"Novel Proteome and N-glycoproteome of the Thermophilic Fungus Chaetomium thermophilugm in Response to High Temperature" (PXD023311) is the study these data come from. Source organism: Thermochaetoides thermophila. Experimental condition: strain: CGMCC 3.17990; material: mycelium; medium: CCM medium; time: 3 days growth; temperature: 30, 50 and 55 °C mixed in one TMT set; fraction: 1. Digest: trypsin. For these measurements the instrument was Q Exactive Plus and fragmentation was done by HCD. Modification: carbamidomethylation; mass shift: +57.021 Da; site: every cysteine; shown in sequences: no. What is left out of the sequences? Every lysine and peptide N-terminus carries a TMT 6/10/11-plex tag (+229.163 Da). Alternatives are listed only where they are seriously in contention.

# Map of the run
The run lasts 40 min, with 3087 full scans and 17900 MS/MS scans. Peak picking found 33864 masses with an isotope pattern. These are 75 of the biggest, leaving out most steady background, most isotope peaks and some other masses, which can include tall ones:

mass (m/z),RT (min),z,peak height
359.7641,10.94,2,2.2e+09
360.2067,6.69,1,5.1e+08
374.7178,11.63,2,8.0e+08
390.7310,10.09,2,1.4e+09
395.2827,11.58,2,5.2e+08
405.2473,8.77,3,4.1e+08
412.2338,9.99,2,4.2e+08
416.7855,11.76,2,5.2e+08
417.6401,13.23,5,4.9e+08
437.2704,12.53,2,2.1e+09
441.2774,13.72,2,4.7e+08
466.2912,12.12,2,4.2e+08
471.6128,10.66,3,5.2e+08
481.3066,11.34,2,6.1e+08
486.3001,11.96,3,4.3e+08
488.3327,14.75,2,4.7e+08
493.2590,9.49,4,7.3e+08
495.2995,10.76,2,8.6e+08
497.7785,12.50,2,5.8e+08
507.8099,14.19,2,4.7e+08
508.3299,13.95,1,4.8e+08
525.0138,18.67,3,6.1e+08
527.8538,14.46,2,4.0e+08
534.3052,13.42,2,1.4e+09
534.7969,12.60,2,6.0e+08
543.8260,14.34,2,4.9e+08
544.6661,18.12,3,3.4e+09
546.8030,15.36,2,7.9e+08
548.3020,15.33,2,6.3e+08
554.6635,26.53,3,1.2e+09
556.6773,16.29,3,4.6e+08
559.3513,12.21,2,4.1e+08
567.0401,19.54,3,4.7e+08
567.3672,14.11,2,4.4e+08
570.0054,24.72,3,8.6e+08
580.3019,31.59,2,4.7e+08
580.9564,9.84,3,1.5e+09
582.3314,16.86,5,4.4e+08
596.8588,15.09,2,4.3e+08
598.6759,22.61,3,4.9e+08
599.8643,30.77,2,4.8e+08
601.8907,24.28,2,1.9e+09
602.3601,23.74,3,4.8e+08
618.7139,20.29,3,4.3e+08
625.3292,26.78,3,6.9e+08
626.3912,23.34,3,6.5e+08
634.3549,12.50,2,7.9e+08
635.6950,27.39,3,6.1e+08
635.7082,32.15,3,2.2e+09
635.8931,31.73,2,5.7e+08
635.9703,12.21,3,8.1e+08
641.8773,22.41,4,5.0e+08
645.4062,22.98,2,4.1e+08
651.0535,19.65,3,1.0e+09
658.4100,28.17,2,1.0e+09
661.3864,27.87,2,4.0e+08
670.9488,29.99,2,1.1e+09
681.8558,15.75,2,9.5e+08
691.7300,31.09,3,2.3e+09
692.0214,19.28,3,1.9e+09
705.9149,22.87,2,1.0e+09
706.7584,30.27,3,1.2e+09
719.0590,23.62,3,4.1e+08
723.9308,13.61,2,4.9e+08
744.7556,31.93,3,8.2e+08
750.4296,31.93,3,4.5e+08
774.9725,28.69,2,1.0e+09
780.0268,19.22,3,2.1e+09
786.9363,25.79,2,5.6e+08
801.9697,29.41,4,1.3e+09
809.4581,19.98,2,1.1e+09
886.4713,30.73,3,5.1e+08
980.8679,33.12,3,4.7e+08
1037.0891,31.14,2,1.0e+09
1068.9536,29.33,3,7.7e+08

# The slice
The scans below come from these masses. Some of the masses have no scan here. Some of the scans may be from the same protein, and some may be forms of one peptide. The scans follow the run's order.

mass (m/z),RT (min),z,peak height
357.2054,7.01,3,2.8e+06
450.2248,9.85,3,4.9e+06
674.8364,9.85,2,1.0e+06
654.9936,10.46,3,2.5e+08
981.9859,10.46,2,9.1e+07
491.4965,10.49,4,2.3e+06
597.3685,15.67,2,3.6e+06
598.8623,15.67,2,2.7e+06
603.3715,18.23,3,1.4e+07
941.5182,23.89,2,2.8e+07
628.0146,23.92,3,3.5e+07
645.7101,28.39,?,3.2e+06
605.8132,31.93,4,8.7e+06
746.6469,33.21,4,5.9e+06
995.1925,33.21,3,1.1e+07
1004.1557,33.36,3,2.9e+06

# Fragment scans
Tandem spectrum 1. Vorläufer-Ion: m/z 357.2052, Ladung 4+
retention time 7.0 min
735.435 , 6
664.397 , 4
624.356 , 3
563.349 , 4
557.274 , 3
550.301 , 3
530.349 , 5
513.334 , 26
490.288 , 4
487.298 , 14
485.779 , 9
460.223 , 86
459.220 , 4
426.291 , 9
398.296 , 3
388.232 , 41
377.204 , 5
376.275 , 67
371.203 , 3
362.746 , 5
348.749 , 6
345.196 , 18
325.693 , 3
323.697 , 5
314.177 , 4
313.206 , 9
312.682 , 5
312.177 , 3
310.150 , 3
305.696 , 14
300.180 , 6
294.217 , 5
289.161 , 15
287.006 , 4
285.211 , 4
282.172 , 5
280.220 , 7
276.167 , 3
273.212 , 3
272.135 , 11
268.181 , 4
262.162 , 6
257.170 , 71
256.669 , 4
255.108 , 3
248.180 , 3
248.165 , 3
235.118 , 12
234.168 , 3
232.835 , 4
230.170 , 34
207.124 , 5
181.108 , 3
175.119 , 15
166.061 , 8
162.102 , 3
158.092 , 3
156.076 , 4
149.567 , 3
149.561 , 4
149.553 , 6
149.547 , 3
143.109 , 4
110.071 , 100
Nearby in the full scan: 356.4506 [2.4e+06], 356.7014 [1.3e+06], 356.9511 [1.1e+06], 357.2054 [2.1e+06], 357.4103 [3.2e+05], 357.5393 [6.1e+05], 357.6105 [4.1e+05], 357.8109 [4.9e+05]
Proposed sequence: M[Oxidation]LHTAHVVNR at M+3
Estimated confidence: probable
Fragment assignments:
y1+ 175.119
y2+ 289.161
y3+ 388.232
y4+ 487.298
y5+ 624.356
y5++ 312.682
b1+ 377.204
b2+ 490.288
b3++ 314.177
y1-NH3+ 158.092
y2-NH3+ 272.135
y3-NH3+ 371.203
b2-CH4SO+ 426.291
b3-CH4SO+ 563.349
b4-CH4SO+ 664.397
b5-CH4SO+ 735.435
int(HTA) 310.150
immonium H 110.071
tag ion 230.170

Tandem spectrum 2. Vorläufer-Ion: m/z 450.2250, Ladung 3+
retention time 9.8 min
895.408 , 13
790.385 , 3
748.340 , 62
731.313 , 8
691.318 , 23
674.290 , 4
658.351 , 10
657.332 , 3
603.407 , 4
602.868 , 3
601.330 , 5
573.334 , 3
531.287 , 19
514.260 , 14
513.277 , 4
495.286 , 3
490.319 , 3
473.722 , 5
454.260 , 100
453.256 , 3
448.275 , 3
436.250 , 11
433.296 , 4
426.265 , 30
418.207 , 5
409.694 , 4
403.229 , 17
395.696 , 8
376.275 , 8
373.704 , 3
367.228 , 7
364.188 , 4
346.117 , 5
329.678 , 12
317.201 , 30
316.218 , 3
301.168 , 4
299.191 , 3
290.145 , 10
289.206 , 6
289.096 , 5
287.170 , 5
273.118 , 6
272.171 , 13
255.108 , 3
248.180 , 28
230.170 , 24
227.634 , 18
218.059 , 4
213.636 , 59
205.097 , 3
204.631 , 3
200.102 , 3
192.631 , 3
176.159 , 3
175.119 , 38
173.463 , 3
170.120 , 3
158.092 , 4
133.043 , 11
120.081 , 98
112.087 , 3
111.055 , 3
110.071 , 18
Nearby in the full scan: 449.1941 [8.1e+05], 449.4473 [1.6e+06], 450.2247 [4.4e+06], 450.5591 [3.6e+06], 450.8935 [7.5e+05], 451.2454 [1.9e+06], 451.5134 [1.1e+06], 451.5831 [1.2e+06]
Proposed sequence: SHFGCQIDR
Estimated confidence: confident
Fragment assignments:
y1+ 175.119
y2+ 290.145
y3+ 403.229
y4+ 531.287
y5+ 691.318
y6+ 748.340
y7+ 895.408
b1+ 317.201
b2+ 454.260
b2++ 227.634
b3+ 601.330
b3++ 301.168
b4+ 658.351
b4++ 329.678
b5++ 409.694
b6++ 473.722
y1-NH3+ 158.092
y2-NH3+ 273.118
y4-H2O+ 513.277
y4-NH3+ 514.260
y5-NH3+ 674.290
y6-NH3+ 731.313
b2-H2O+ 436.250
a1+ 289.206
a2+ 426.265
a3+ 573.334
int(FG) 205.097
int(GC) 218.059
int(CQ) 289.096
int(GCQ) 346.117
immonium H 110.071
immonium R-NH3 112.087
immonium F 120.081
immonium C(cam) 133.043
tag ion 230.170

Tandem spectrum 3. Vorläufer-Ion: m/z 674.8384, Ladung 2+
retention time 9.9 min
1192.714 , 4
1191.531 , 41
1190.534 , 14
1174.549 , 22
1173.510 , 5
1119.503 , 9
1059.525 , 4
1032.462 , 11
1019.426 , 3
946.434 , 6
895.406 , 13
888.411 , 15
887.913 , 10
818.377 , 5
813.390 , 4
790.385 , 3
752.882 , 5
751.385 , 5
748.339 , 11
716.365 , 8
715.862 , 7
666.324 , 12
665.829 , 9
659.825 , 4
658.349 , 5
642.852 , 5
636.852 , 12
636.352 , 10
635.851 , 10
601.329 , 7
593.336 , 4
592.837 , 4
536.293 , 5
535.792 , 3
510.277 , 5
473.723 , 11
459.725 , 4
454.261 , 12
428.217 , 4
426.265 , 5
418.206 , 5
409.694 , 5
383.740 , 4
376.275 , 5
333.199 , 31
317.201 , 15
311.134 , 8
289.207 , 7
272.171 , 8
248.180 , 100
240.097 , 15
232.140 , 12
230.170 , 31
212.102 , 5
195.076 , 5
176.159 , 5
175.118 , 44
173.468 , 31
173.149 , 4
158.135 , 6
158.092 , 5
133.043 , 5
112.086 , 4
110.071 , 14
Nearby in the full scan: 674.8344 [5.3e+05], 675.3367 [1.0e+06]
The same neutral mass as scan 2, in a different charge state and at about the same time. The peaks in common include that scan's b2+, b3+, b4+, b5++, b6++, y1+, y6+ and y7+.
Proposed sequence: SHFGCQIDR
Estimated confidence: probable
Fragment assignments:
y1+ 175.118
y6+ 748.339
y7+ 895.406
y8+ 1032.462
b1+ 317.201
b2+ 454.261
b3+ 601.329
b4+ 658.349
b5+ 818.377
b5++ 409.694
b6+ 946.434
b6++ 473.723
b7+ 1059.525
b8+ 1174.549
y1-NH3+ 158.092
a1+ 289.207
a2+ 426.265
a5+ 790.385
p-H2O++ 665.829
p-NH3++ 666.324
immonium H 110.071
immonium R-NH3 112.086
immonium C(cam) 133.043
tag ion 230.170

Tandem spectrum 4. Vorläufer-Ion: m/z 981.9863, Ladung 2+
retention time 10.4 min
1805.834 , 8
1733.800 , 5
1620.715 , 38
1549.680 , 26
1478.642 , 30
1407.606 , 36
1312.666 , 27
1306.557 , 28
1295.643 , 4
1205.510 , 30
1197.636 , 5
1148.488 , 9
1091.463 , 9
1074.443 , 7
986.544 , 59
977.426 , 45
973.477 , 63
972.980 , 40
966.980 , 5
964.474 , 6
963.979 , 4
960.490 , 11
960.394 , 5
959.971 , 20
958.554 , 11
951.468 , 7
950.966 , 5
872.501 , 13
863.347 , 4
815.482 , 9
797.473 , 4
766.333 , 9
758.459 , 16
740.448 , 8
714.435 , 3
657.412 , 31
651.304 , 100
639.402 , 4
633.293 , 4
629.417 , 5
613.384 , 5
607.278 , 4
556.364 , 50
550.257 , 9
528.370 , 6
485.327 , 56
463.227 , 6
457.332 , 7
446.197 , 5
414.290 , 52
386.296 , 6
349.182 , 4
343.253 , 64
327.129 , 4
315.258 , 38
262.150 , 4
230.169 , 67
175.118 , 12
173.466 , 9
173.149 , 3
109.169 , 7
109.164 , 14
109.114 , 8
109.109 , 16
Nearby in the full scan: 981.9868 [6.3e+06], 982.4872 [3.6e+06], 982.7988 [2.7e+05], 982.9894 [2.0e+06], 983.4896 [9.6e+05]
Proposed sequence: IAAATTGGNPNDTSNSSR
Estimated confidence: confident
Fragment assignments:
y1+ 175.118
y2+ 262.150
y3+ 349.182
y4+ 463.227
y5+ 550.257
y6+ 651.304
y7+ 766.333
y9+ 977.426
y10+ 1091.463
y11+ 1148.488
y12+ 1205.510
y13+ 1306.557
y14+ 1407.606
y15+ 1478.642
y16+ 1549.680
y17+ 1620.715
b1+ 343.253
b2+ 414.290
b3+ 485.327
b4+ 556.364
b5+ 657.412
b6+ 758.459
b7+ 815.482
b8+ 872.501
b9+ 986.544
b11+ 1197.636
b12+ 1312.666
y4-NH3+ 446.197
y6-H2O+ 633.293
y8-NH3+ 863.347
y9-NH3+ 960.394
y10-NH3+ 1074.443
b5-H2O+ 639.402
b6-H2O+ 740.448
b7-H2O+ 797.473
b12-NH3+ 1295.643
a1+ 315.258
a2+ 386.296
a3+ 457.332
a4+ 528.370
a5+ 629.417
a9+ 958.554
p-H2O++ 972.980
p-NH3++ 973.477
int(PND) 327.129
tag ion 230.169

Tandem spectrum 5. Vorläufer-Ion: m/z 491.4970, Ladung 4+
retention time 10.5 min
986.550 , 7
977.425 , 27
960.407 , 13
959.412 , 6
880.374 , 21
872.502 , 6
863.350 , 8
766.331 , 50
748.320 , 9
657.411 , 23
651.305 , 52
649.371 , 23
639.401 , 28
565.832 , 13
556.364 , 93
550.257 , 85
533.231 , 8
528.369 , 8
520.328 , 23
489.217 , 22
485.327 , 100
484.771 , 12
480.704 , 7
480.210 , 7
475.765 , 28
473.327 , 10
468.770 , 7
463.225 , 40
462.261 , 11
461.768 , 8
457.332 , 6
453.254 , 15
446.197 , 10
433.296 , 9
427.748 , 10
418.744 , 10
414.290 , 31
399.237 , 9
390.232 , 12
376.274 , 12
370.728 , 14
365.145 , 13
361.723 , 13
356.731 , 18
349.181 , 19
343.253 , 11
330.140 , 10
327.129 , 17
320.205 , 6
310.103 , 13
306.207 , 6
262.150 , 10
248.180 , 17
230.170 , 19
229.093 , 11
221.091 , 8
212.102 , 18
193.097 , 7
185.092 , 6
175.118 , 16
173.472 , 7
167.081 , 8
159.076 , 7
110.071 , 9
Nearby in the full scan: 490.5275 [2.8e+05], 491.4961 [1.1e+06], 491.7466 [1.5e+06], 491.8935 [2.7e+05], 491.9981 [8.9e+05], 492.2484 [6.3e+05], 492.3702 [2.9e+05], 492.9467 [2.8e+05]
The same neutral mass as scan 4, in a different charge state and at about the same time. Recurring here: that scan's y1+, y2+, y3+, y4+, y5+, y6+, y7+ and y9+.
Proposed sequence: IAAATTGGNPNDTSNSSR
Estimated confidence: confident
Fragment assignments:
y1+ 175.118
y2+ 262.150
y3+ 349.181
y4+ 463.225
y5+ 550.257
y6+ 651.305
y7+ 766.331
y8+ 880.374
y9+ 977.425
y9++ 489.217
b1+ 343.253
b2+ 414.290
b3+ 485.327
b4+ 556.364
b5+ 657.411
b8+ 872.502
b9+ 986.550
y4-NH3+ 446.197
y5-NH3+ 533.231
y7-H2O+ 748.320
y8-NH3+ 863.350
y9-H2O+ 959.412
y9-NH3+ 960.407
y9-H2O++ 480.210
y9-NH3++ 480.704
b5-H2O+ 639.401
a3+ 457.332
a4+ 528.369
int(TG) 159.076
int(NP) 212.102
int(GGN) 229.093
int(PND) 327.129
int(TGGN) 330.140
tag ion 230.170

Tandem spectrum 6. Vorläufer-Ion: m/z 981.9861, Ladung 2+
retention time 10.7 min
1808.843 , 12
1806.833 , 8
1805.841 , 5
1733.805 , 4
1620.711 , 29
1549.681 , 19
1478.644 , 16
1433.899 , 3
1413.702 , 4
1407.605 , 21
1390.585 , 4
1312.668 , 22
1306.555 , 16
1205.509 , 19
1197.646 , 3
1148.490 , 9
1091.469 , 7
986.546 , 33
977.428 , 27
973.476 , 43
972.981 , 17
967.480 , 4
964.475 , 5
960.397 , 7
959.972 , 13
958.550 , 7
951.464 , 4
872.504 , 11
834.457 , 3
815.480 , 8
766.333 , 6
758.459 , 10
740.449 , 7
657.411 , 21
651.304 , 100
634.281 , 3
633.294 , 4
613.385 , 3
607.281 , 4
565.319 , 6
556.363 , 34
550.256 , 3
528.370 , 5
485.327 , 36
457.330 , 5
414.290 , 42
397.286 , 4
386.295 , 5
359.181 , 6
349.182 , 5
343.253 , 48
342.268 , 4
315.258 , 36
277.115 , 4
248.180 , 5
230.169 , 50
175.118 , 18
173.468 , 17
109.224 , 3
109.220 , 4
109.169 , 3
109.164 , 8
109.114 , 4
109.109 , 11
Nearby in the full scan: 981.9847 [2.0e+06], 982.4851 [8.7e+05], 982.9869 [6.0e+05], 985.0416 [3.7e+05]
Same precursor as scan 4 and at about the same time. The peaks in common include that scan's y10+, y11+, y12+, y13+, y14+, y15+, y16+ and y17+.
Proposed sequence: IAAATTGGNPNDTSNSSR
Estimated confidence: confident
Fragment assignments:
y1+ 175.118
y3+ 349.182
y5+ 550.256
y6+ 651.304
y7+ 766.333
y9+ 977.428
y10+ 1091.469
y11+ 1148.490
y12+ 1205.509
y13+ 1306.555
y14+ 1407.605
y15+ 1478.644
y16+ 1549.681
y17+ 1620.711
b1+ 343.253
b2+ 414.290
b3+ 485.327
b4+ 556.363
b5+ 657.411
b6+ 758.459
b7+ 815.480
b8+ 872.504
b9+ 986.546
b11+ 1197.646
b12+ 1312.668
b13+ 1413.702
y6-H2O+ 633.294
y6-NH3+ 634.281
y9-NH3+ 960.397
y14-NH3+ 1390.585
b6-H2O+ 740.449
a1+ 315.258
a2+ 386.295
a3+ 457.330
a4+ 528.370
a9+ 958.550
p-H2O++ 972.981
p-NH3++ 973.476
tag ion 230.169

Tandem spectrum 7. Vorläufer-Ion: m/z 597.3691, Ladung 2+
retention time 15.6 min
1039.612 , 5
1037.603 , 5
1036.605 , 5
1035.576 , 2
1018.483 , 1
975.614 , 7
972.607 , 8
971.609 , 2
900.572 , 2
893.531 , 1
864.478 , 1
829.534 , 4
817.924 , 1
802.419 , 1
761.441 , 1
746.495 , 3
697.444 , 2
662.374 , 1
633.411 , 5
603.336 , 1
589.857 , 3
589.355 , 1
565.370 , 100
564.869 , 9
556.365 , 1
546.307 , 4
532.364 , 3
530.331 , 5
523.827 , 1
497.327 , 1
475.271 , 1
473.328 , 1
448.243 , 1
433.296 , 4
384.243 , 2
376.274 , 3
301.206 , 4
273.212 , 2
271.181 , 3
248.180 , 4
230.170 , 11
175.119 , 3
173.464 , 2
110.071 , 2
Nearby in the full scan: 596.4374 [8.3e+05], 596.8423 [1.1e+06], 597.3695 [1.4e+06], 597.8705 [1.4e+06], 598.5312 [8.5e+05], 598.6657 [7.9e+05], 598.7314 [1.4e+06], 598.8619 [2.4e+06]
Proposed sequence: AM[Oxidation]LTVGK
Estimated confidence: probable
Fragment assignments:
y1+ 376.274
y2+ 433.296
y3+ 532.364
y4+ 633.411
y5+ 746.495
y6+ 893.531
b1+ 301.206
b2+ 448.243
b4+ 662.374
b5+ 761.441
y6-CH4SO+ 829.534
b2-CH4SO+ 384.243
b3-CH4SO+ 497.327
b5-CH4SO+ 697.444
a1+ 273.212
p-CH4SO++ 565.370
tag ion 230.170

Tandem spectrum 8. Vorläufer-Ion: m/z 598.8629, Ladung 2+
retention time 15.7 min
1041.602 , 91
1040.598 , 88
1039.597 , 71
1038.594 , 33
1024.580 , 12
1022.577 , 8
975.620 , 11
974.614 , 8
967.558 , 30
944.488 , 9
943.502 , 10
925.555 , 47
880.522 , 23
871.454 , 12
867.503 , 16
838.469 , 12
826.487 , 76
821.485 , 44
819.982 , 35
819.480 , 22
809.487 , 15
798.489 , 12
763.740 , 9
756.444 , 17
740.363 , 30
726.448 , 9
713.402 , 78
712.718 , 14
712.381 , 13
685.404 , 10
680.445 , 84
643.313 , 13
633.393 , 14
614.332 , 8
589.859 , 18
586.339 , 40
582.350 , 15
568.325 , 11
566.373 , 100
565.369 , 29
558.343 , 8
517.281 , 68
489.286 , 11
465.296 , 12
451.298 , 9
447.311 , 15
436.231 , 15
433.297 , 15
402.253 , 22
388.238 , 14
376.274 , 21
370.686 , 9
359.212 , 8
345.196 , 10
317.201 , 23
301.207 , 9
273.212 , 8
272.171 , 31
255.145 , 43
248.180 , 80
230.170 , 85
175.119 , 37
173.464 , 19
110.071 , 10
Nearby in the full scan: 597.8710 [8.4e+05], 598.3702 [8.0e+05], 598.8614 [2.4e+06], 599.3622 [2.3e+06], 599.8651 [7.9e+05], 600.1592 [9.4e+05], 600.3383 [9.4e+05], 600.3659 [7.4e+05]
Proposed sequence: SAEPVIVPR
Estimated confidence: confident
Fragment assignments:
y1+ 175.119
y2+ 272.171
y6+ 680.445
y7+ 809.487
y8+ 880.522
b1+ 317.201
b2+ 388.238
b3+ 517.281
b4+ 614.332
b5+ 713.402
b6+ 826.487
b7+ 925.555
y2-NH3+ 255.145
a3+ 489.286
a4+ 586.339
a5+ 685.404
a6+ 798.489
p-H2O++ 589.859
tag ion 230.170

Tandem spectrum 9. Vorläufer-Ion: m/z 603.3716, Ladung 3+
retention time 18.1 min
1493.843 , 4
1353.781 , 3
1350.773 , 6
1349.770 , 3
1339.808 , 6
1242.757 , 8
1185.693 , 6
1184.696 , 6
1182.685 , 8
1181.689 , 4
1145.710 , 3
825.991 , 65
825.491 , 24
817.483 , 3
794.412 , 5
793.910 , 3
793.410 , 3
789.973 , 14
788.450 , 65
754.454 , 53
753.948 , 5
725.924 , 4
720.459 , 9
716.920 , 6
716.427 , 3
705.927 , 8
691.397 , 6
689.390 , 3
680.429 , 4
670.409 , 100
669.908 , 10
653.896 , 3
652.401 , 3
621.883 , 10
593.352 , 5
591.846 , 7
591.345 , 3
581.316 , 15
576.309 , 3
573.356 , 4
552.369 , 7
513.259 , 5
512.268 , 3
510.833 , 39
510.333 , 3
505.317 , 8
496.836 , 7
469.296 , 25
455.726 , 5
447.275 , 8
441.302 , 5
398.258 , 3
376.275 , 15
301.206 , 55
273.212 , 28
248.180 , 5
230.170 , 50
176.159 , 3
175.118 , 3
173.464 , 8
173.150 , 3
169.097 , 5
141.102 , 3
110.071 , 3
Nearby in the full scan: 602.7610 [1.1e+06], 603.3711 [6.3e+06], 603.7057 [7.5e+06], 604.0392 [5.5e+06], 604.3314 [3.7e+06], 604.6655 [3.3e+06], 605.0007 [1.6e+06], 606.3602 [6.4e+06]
Proposed sequence: APAPPKPWEK
Estimated confidence: confident
Fragment assignments:
y1+ 376.275
y2+ 505.317
y3+ 691.397
y4+ 788.450
y5+ 1145.710
y5++ 573.356
y6+ 1242.757
y6++ 621.883
y7+ 1339.808
y7++ 670.409
y7+++ 447.275
y8++ 705.927
y9++ 754.454
b1+ 301.206
b2+ 398.258
b3+ 469.296
b6++ 510.833
b8++ 652.401
b9++ 716.920
a1+ 273.212
a3+ 441.302
int(PA-CO) 141.102
int(PA) 169.097
int(PPK) 552.369
int(PAPPK) 720.459
tag ion 230.170

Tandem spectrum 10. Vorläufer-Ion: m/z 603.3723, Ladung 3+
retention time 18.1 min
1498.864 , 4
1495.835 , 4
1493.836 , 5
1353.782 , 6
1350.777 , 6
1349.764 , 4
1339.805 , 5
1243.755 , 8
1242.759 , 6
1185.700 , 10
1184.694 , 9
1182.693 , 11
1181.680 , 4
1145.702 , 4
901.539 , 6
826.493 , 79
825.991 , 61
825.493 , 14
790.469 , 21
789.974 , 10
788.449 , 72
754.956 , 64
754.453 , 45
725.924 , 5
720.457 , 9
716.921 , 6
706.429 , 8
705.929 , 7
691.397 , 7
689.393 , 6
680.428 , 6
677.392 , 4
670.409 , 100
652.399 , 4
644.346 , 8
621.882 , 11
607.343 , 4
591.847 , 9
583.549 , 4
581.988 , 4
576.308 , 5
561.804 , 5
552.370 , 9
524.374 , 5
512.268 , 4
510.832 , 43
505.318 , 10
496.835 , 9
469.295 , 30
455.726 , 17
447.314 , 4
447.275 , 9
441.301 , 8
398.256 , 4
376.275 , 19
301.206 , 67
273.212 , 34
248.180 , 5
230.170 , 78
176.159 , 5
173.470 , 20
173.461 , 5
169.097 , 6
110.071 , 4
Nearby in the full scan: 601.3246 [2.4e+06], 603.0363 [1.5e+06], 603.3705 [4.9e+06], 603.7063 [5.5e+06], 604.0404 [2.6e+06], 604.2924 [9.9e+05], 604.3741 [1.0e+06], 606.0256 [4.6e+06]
The same precursor as scan 9 and at about the same time. The peaks in common include that scan's y5+, y6+, y6++, y7+, y7++, y7+++, y8++ and y9++.
Proposed sequence: APAPPKPWEK
Estimated confidence: confident
Fragment assignments:
y1+ 376.275
y2+ 505.318
y3+ 691.397
y4+ 788.449
y5+ 1145.702
y6+ 1242.759
y6++ 621.882
y7+ 1339.805
y7++ 670.409
y7+++ 447.275
y8++ 705.929
y9++ 754.453
b1+ 301.206
b2+ 398.256
b3+ 469.295
b6++ 510.832
b8++ 652.399
b9++ 716.921
a1+ 273.212
a3+ 441.301
int(PA) 169.097
int(PPK) 552.370
int(PAPPK) 720.457
tag ion 230.170
y8++ isotope 706.429
y9++ isotope 754.956
y6+ isotope 1243.755

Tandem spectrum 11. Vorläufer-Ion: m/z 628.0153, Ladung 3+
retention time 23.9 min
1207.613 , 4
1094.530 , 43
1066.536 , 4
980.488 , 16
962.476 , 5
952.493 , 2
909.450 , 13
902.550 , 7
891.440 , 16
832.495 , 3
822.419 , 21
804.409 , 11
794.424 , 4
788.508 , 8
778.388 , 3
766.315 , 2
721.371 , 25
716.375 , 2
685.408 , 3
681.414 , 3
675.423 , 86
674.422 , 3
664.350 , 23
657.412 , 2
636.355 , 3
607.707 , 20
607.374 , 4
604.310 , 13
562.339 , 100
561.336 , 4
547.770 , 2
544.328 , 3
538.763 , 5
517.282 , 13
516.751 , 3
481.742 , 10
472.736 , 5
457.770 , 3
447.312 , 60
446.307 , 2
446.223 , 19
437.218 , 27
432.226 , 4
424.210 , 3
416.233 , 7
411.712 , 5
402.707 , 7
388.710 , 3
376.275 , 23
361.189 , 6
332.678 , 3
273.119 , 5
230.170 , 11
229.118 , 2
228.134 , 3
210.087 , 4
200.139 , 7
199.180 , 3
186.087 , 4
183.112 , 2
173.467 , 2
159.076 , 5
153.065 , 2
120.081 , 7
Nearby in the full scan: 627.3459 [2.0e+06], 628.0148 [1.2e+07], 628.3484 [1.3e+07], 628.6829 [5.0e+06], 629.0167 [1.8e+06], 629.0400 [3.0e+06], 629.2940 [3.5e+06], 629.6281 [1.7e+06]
Proposed sequence: ADTFGTSANIIDAK
Estimated confidence: confident
Fragment assignments:
y1+ 376.275
y2+ 447.312
y3+ 562.339
y4+ 675.423
y5+ 788.508
y6+ 902.550
b2+ 416.233
b3+ 517.282
b4+ 664.350
b5+ 721.371
b6+ 822.419
b7+ 909.450
b8+ 980.488
b9+ 1094.530
b10+ 1207.613
y3-H2O+ 544.328
y4-H2O+ 657.412
b6-H2O+ 804.409
b7-H2O+ 891.440
b8-H2O+ 962.476
a4+ 636.355
a6+ 794.424
a8+ 952.493
a9+ 1066.536
int(GT) 159.076
int(AN) 186.087
int(NI-CO) 200.139
int(NI) 228.134
int(ID) 229.118
int(SAN) 273.119
immonium F 120.081
tag ion 230.170

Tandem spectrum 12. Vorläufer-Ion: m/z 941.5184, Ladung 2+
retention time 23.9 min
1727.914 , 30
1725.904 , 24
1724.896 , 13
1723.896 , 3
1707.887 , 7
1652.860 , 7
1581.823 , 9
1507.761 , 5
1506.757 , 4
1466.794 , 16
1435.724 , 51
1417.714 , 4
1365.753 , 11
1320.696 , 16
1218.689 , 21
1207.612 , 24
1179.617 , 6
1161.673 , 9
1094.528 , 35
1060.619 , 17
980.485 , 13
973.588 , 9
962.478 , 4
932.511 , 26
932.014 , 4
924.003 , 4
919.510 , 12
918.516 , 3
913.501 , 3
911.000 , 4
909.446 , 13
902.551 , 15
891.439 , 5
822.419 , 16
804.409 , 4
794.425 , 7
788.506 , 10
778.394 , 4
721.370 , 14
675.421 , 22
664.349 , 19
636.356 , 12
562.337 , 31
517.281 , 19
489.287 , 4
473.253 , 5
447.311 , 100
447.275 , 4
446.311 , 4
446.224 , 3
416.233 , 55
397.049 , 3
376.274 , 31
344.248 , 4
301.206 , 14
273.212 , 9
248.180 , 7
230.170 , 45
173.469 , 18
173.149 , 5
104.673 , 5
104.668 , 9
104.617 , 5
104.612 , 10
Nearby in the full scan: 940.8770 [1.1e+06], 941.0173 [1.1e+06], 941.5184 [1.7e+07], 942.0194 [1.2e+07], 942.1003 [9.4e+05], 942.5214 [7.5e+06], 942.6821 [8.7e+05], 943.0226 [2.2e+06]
The same neutral mass as scan 11, in a different charge state and at about the same time. Recurring here: that scan's b9+, b10+, y1+, y2+, y3+, y4+, y5+ and y6+.
Proposed sequence: ADTFGTSANIIDAK
Estimated confidence: confident
Fragment assignments:
y1+ 376.274
y2+ 447.311
y3+ 562.337
y4+ 675.421
y5+ 788.506
y6+ 902.551
y7+ 973.588
y8+ 1060.619
y9+ 1161.673
y10+ 1218.689
y11+ 1365.753
y12+ 1466.794
y13+ 1581.823
b1+ 301.206
b2+ 416.233
b3+ 517.281
b4+ 664.349
b5+ 721.370
b6+ 822.419
b7+ 909.446
b8+ 980.485
b9+ 1094.528
b10+ 1207.612
b11+ 1320.696
b12+ 1435.724
b13+ 1506.757
b6-H2O+ 804.409
b7-H2O+ 891.439
b8-H2O+ 962.478
b12-H2O+ 1417.714
a1+ 273.212
a3+ 489.287
a4+ 636.356
a6+ 794.425
a10+ 1179.617
p-H2O++ 932.511
tag ion 230.170
b13+ isotope 1507.761

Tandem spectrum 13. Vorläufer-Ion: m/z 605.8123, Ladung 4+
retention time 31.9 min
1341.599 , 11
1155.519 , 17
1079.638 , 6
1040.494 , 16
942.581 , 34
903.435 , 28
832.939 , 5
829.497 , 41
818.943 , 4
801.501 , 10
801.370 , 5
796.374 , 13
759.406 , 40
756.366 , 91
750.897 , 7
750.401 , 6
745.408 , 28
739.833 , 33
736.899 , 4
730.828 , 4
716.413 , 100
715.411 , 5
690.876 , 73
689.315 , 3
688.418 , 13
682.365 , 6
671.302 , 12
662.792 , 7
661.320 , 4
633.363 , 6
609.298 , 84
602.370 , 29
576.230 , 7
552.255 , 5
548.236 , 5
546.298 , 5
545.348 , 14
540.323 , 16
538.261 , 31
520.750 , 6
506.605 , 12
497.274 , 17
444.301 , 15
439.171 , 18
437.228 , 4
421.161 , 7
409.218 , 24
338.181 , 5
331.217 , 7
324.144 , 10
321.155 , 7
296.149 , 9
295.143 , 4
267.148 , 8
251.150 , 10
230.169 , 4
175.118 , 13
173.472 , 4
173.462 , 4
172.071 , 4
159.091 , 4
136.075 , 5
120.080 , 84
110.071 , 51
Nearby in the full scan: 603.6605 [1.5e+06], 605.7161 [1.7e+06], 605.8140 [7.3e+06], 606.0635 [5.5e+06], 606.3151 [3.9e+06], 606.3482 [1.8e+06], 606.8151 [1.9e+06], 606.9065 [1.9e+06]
Proposed sequence: TLTGNILHWDHFFAEAYR
Estimated confidence: confident
Fragment assignments:
y1+ 175.118
y2+ 338.181
y3+ 409.218
y4+ 538.261
y5+ 609.298
y6+ 756.366
y7+ 903.435
y8+ 1040.494
y8++ 520.750
y9+ 1155.519
y10+ 1341.599
y10++ 671.302
y11++ 739.833
y12++ 796.374
b1+ 331.217
b2+ 444.301
b3+ 545.348
b4+ 602.370
b5+ 716.413
b6+ 829.497
b7+ 942.581
b8+ 1079.638
b8++ 540.323
b9++ 633.363
b10++ 690.876
b11++ 759.406
b11+++ 506.605
b12++ 832.939
y2-NH3+ 321.155
y5-H2O++ 296.149
y10-NH3++ 662.792
y11-H2O++ 730.828
b10-NH3++ 682.365
b11-H2O++ 750.401
b11-NH3++ 750.897
a5+ 688.418
a6+ 801.501
int(GN) 172.071
int(LH) 251.150
int(FF-CO) 267.148
int(FF) 295.143
int(HW) 324.144
int(LHW) 437.228
int(HWD) 439.171
int(LHWD) 552.255
int(HWDH) 576.230
immonium H 110.071
immonium F 120.080
immonium Y 136.075
immonium W 159.091
tag ion 230.169

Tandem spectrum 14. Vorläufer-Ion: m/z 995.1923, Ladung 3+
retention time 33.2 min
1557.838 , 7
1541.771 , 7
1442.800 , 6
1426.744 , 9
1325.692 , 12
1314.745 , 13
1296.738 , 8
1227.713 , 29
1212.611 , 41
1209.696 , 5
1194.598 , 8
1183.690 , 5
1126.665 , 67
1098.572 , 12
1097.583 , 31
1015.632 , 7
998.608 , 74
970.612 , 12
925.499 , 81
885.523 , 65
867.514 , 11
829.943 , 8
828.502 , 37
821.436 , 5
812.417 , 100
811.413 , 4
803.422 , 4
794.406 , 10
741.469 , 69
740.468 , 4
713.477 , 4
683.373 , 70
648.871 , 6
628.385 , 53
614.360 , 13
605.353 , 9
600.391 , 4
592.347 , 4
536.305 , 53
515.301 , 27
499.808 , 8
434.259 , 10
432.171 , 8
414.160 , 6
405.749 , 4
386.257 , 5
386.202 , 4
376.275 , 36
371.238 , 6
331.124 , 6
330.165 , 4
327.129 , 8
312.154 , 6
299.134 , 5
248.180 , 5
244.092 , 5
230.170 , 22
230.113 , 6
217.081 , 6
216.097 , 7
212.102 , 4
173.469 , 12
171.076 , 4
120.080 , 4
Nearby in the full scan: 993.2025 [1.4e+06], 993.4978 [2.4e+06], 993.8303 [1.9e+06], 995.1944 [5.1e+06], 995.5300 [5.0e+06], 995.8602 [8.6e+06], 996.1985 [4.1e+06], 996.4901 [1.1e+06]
Proposed sequence: GVEIISGLQTSQDTLDTAIEFCK
Estimated confidence: confident
Fragment assignments:
y1+ 376.275
y2+ 536.305
y3+ 683.373
y4+ 812.417
y5+ 925.499
y7+ 1097.583
y8+ 1212.611
y9+ 1325.692
y10+ 1426.744
y11+ 1541.771
b2+ 386.257
b3+ 515.301
b4+ 628.385
b5+ 741.469
b6+ 828.502
b7+ 885.523
b8+ 998.608
b9+ 1126.665
b10+ 1227.713
b11+ 1314.745
b12+ 1442.800
b13+ 1557.838
y4-H2O+ 794.406
y8-H2O+ 1194.598
b7-H2O+ 867.514
b10-H2O+ 1209.696
b11-H2O+ 1296.738
a4+ 600.391
a5+ 713.477
a8+ 970.612
int(QT-H2O) 212.102
int(SQ) 216.097
int(DT) 217.081
int(QT) 230.113
int(QD) 244.092
int(DTL-H2O) 312.154
int(DTL) 330.165
int(SQD) 331.124
int(SGLQ) 386.202
int(TSQD) 432.171
immonium F 120.080
tag ion 230.170

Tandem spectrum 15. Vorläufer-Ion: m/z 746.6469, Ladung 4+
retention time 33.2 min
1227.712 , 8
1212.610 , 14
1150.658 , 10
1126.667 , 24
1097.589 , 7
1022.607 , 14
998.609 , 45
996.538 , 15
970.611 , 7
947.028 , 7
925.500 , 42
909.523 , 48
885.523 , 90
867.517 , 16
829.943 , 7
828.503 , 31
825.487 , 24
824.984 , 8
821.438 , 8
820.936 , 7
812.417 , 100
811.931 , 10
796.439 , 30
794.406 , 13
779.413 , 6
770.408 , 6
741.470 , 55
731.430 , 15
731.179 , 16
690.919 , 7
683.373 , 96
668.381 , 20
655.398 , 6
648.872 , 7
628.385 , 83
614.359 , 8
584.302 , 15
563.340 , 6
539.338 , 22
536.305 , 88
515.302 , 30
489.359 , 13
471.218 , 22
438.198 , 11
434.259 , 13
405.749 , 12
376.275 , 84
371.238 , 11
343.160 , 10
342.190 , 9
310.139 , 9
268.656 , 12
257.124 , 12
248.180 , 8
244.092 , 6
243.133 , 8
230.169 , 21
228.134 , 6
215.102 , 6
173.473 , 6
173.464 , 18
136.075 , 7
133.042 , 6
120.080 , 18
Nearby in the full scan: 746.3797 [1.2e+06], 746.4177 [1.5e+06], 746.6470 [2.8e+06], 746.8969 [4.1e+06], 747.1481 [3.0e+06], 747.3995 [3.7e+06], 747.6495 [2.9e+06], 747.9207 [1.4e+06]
The same neutral mass as scan 14, at another charge and at about the same time. Recurring here: scan 14's b10+, y1+, y2+, y3+, y4+, y5+, y7+ and y8+.
Proposed sequence: GVEIISGLQTSQDTLDTAIEFCK
Estimated confidence: confident
Fragment assignments:
y1+ 376.275
y2+ 536.305
y2++ 268.656
y3+ 683.373
y3++ 342.190
y4+ 812.417
y5+ 925.500
y6+ 996.538
y7+ 1097.589
y8+ 1212.610
b3+ 515.302
b4+ 628.385
b5+ 741.470
b6+ 828.503
b7+ 885.523
b8+ 998.609
b9+ 1126.667
b10+ 1227.712
y4-H2O+ 794.406
b7-H2O+ 867.517
a8+ 970.611
int(EI) 243.133
int(QD) 244.092
immonium F 120.080
immonium C(cam) 133.042
tag ion 230.169

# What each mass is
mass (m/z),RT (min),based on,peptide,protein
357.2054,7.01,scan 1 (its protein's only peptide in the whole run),M[Oxidation]LHTAHVVNR at M+3,COQ5 (rests on one peptide)
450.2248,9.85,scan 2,SHFGCQIDR,Uncharacterized protein (G0RYA0)
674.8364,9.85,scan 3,SHFGCQIDR,Uncharacterized protein (G0RYA0)
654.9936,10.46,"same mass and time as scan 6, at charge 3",IAAATTGGNPNDTSNSSR,3-hydroxybutyryl-CoA dehydrogenase-like protein (G0S824)
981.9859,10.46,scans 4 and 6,IAAATTGGNPNDTSNSSR,3-hydroxybutyryl-CoA dehydrogenase-like protein (G0S824)
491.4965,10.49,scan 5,IAAATTGGNPNDTSNSSR,3-hydroxybutyryl-CoA dehydrogenase-like protein (G0S824)
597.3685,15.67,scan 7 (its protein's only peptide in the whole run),AM[Oxidation]LTVGK,COQ5 (rests on one peptide)
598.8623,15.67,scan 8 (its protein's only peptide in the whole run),SAEPVIVPR,Regulator of phospholipase D SRF1 (G0S3W9) (rests on one peptide)
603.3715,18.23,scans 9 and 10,APAPPKPWEK,Uncharacterized protein (G0RYA0)
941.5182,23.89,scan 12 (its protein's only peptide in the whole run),ADTFGTSANIIDAK,Uncharacterized protein (G0SBX2) (rests on one peptide)
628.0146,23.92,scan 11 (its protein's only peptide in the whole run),ADTFGTSANIIDAK,Uncharacterized protein (G0SBX2) (rests on one peptide)
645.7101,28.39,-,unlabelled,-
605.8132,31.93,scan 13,TLTGNILHWDHFFAEAYR,Methyltransferase-like protein (G0S2S3)
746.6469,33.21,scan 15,GVEIISGLQTSQDTLDTAIEFCK,3-hydroxybutyryl-CoA dehydrogenase-like protein (G0S824)
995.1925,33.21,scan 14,GVEIISGLQTSQDTLDTAIEFCK,3-hydroxybutyryl-CoA dehydrogenase-like protein (G0S824)
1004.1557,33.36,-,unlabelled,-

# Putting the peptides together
- Scans 1 and 7: 2 peptides of 2-methoxy-6-polyprenyl-1,4-benzoquinol methylase, mitochondrial (COQ5, G0S8V1, Chaetomium thermophilum). These scans cover residues 158-167 and 181-187 of its 369 residues.
- Scans 2, 3, 9 and 10: 2 peptides of Uncharacterized protein (CTHT_0005950, G0RYA0, Chaetomium thermophilum). These scans cover residues 83-91 and 207-216 of its 254 residues.
- Scans 4, 5, 6, 14 and 15: 2 peptides of 3-hydroxybutyryl-CoA dehydrogenase-like protein (CTHT_0029120, G0S824, Chaetomium thermophilum). These scans cover residues 153-170 and 185-207 of its 318 residues.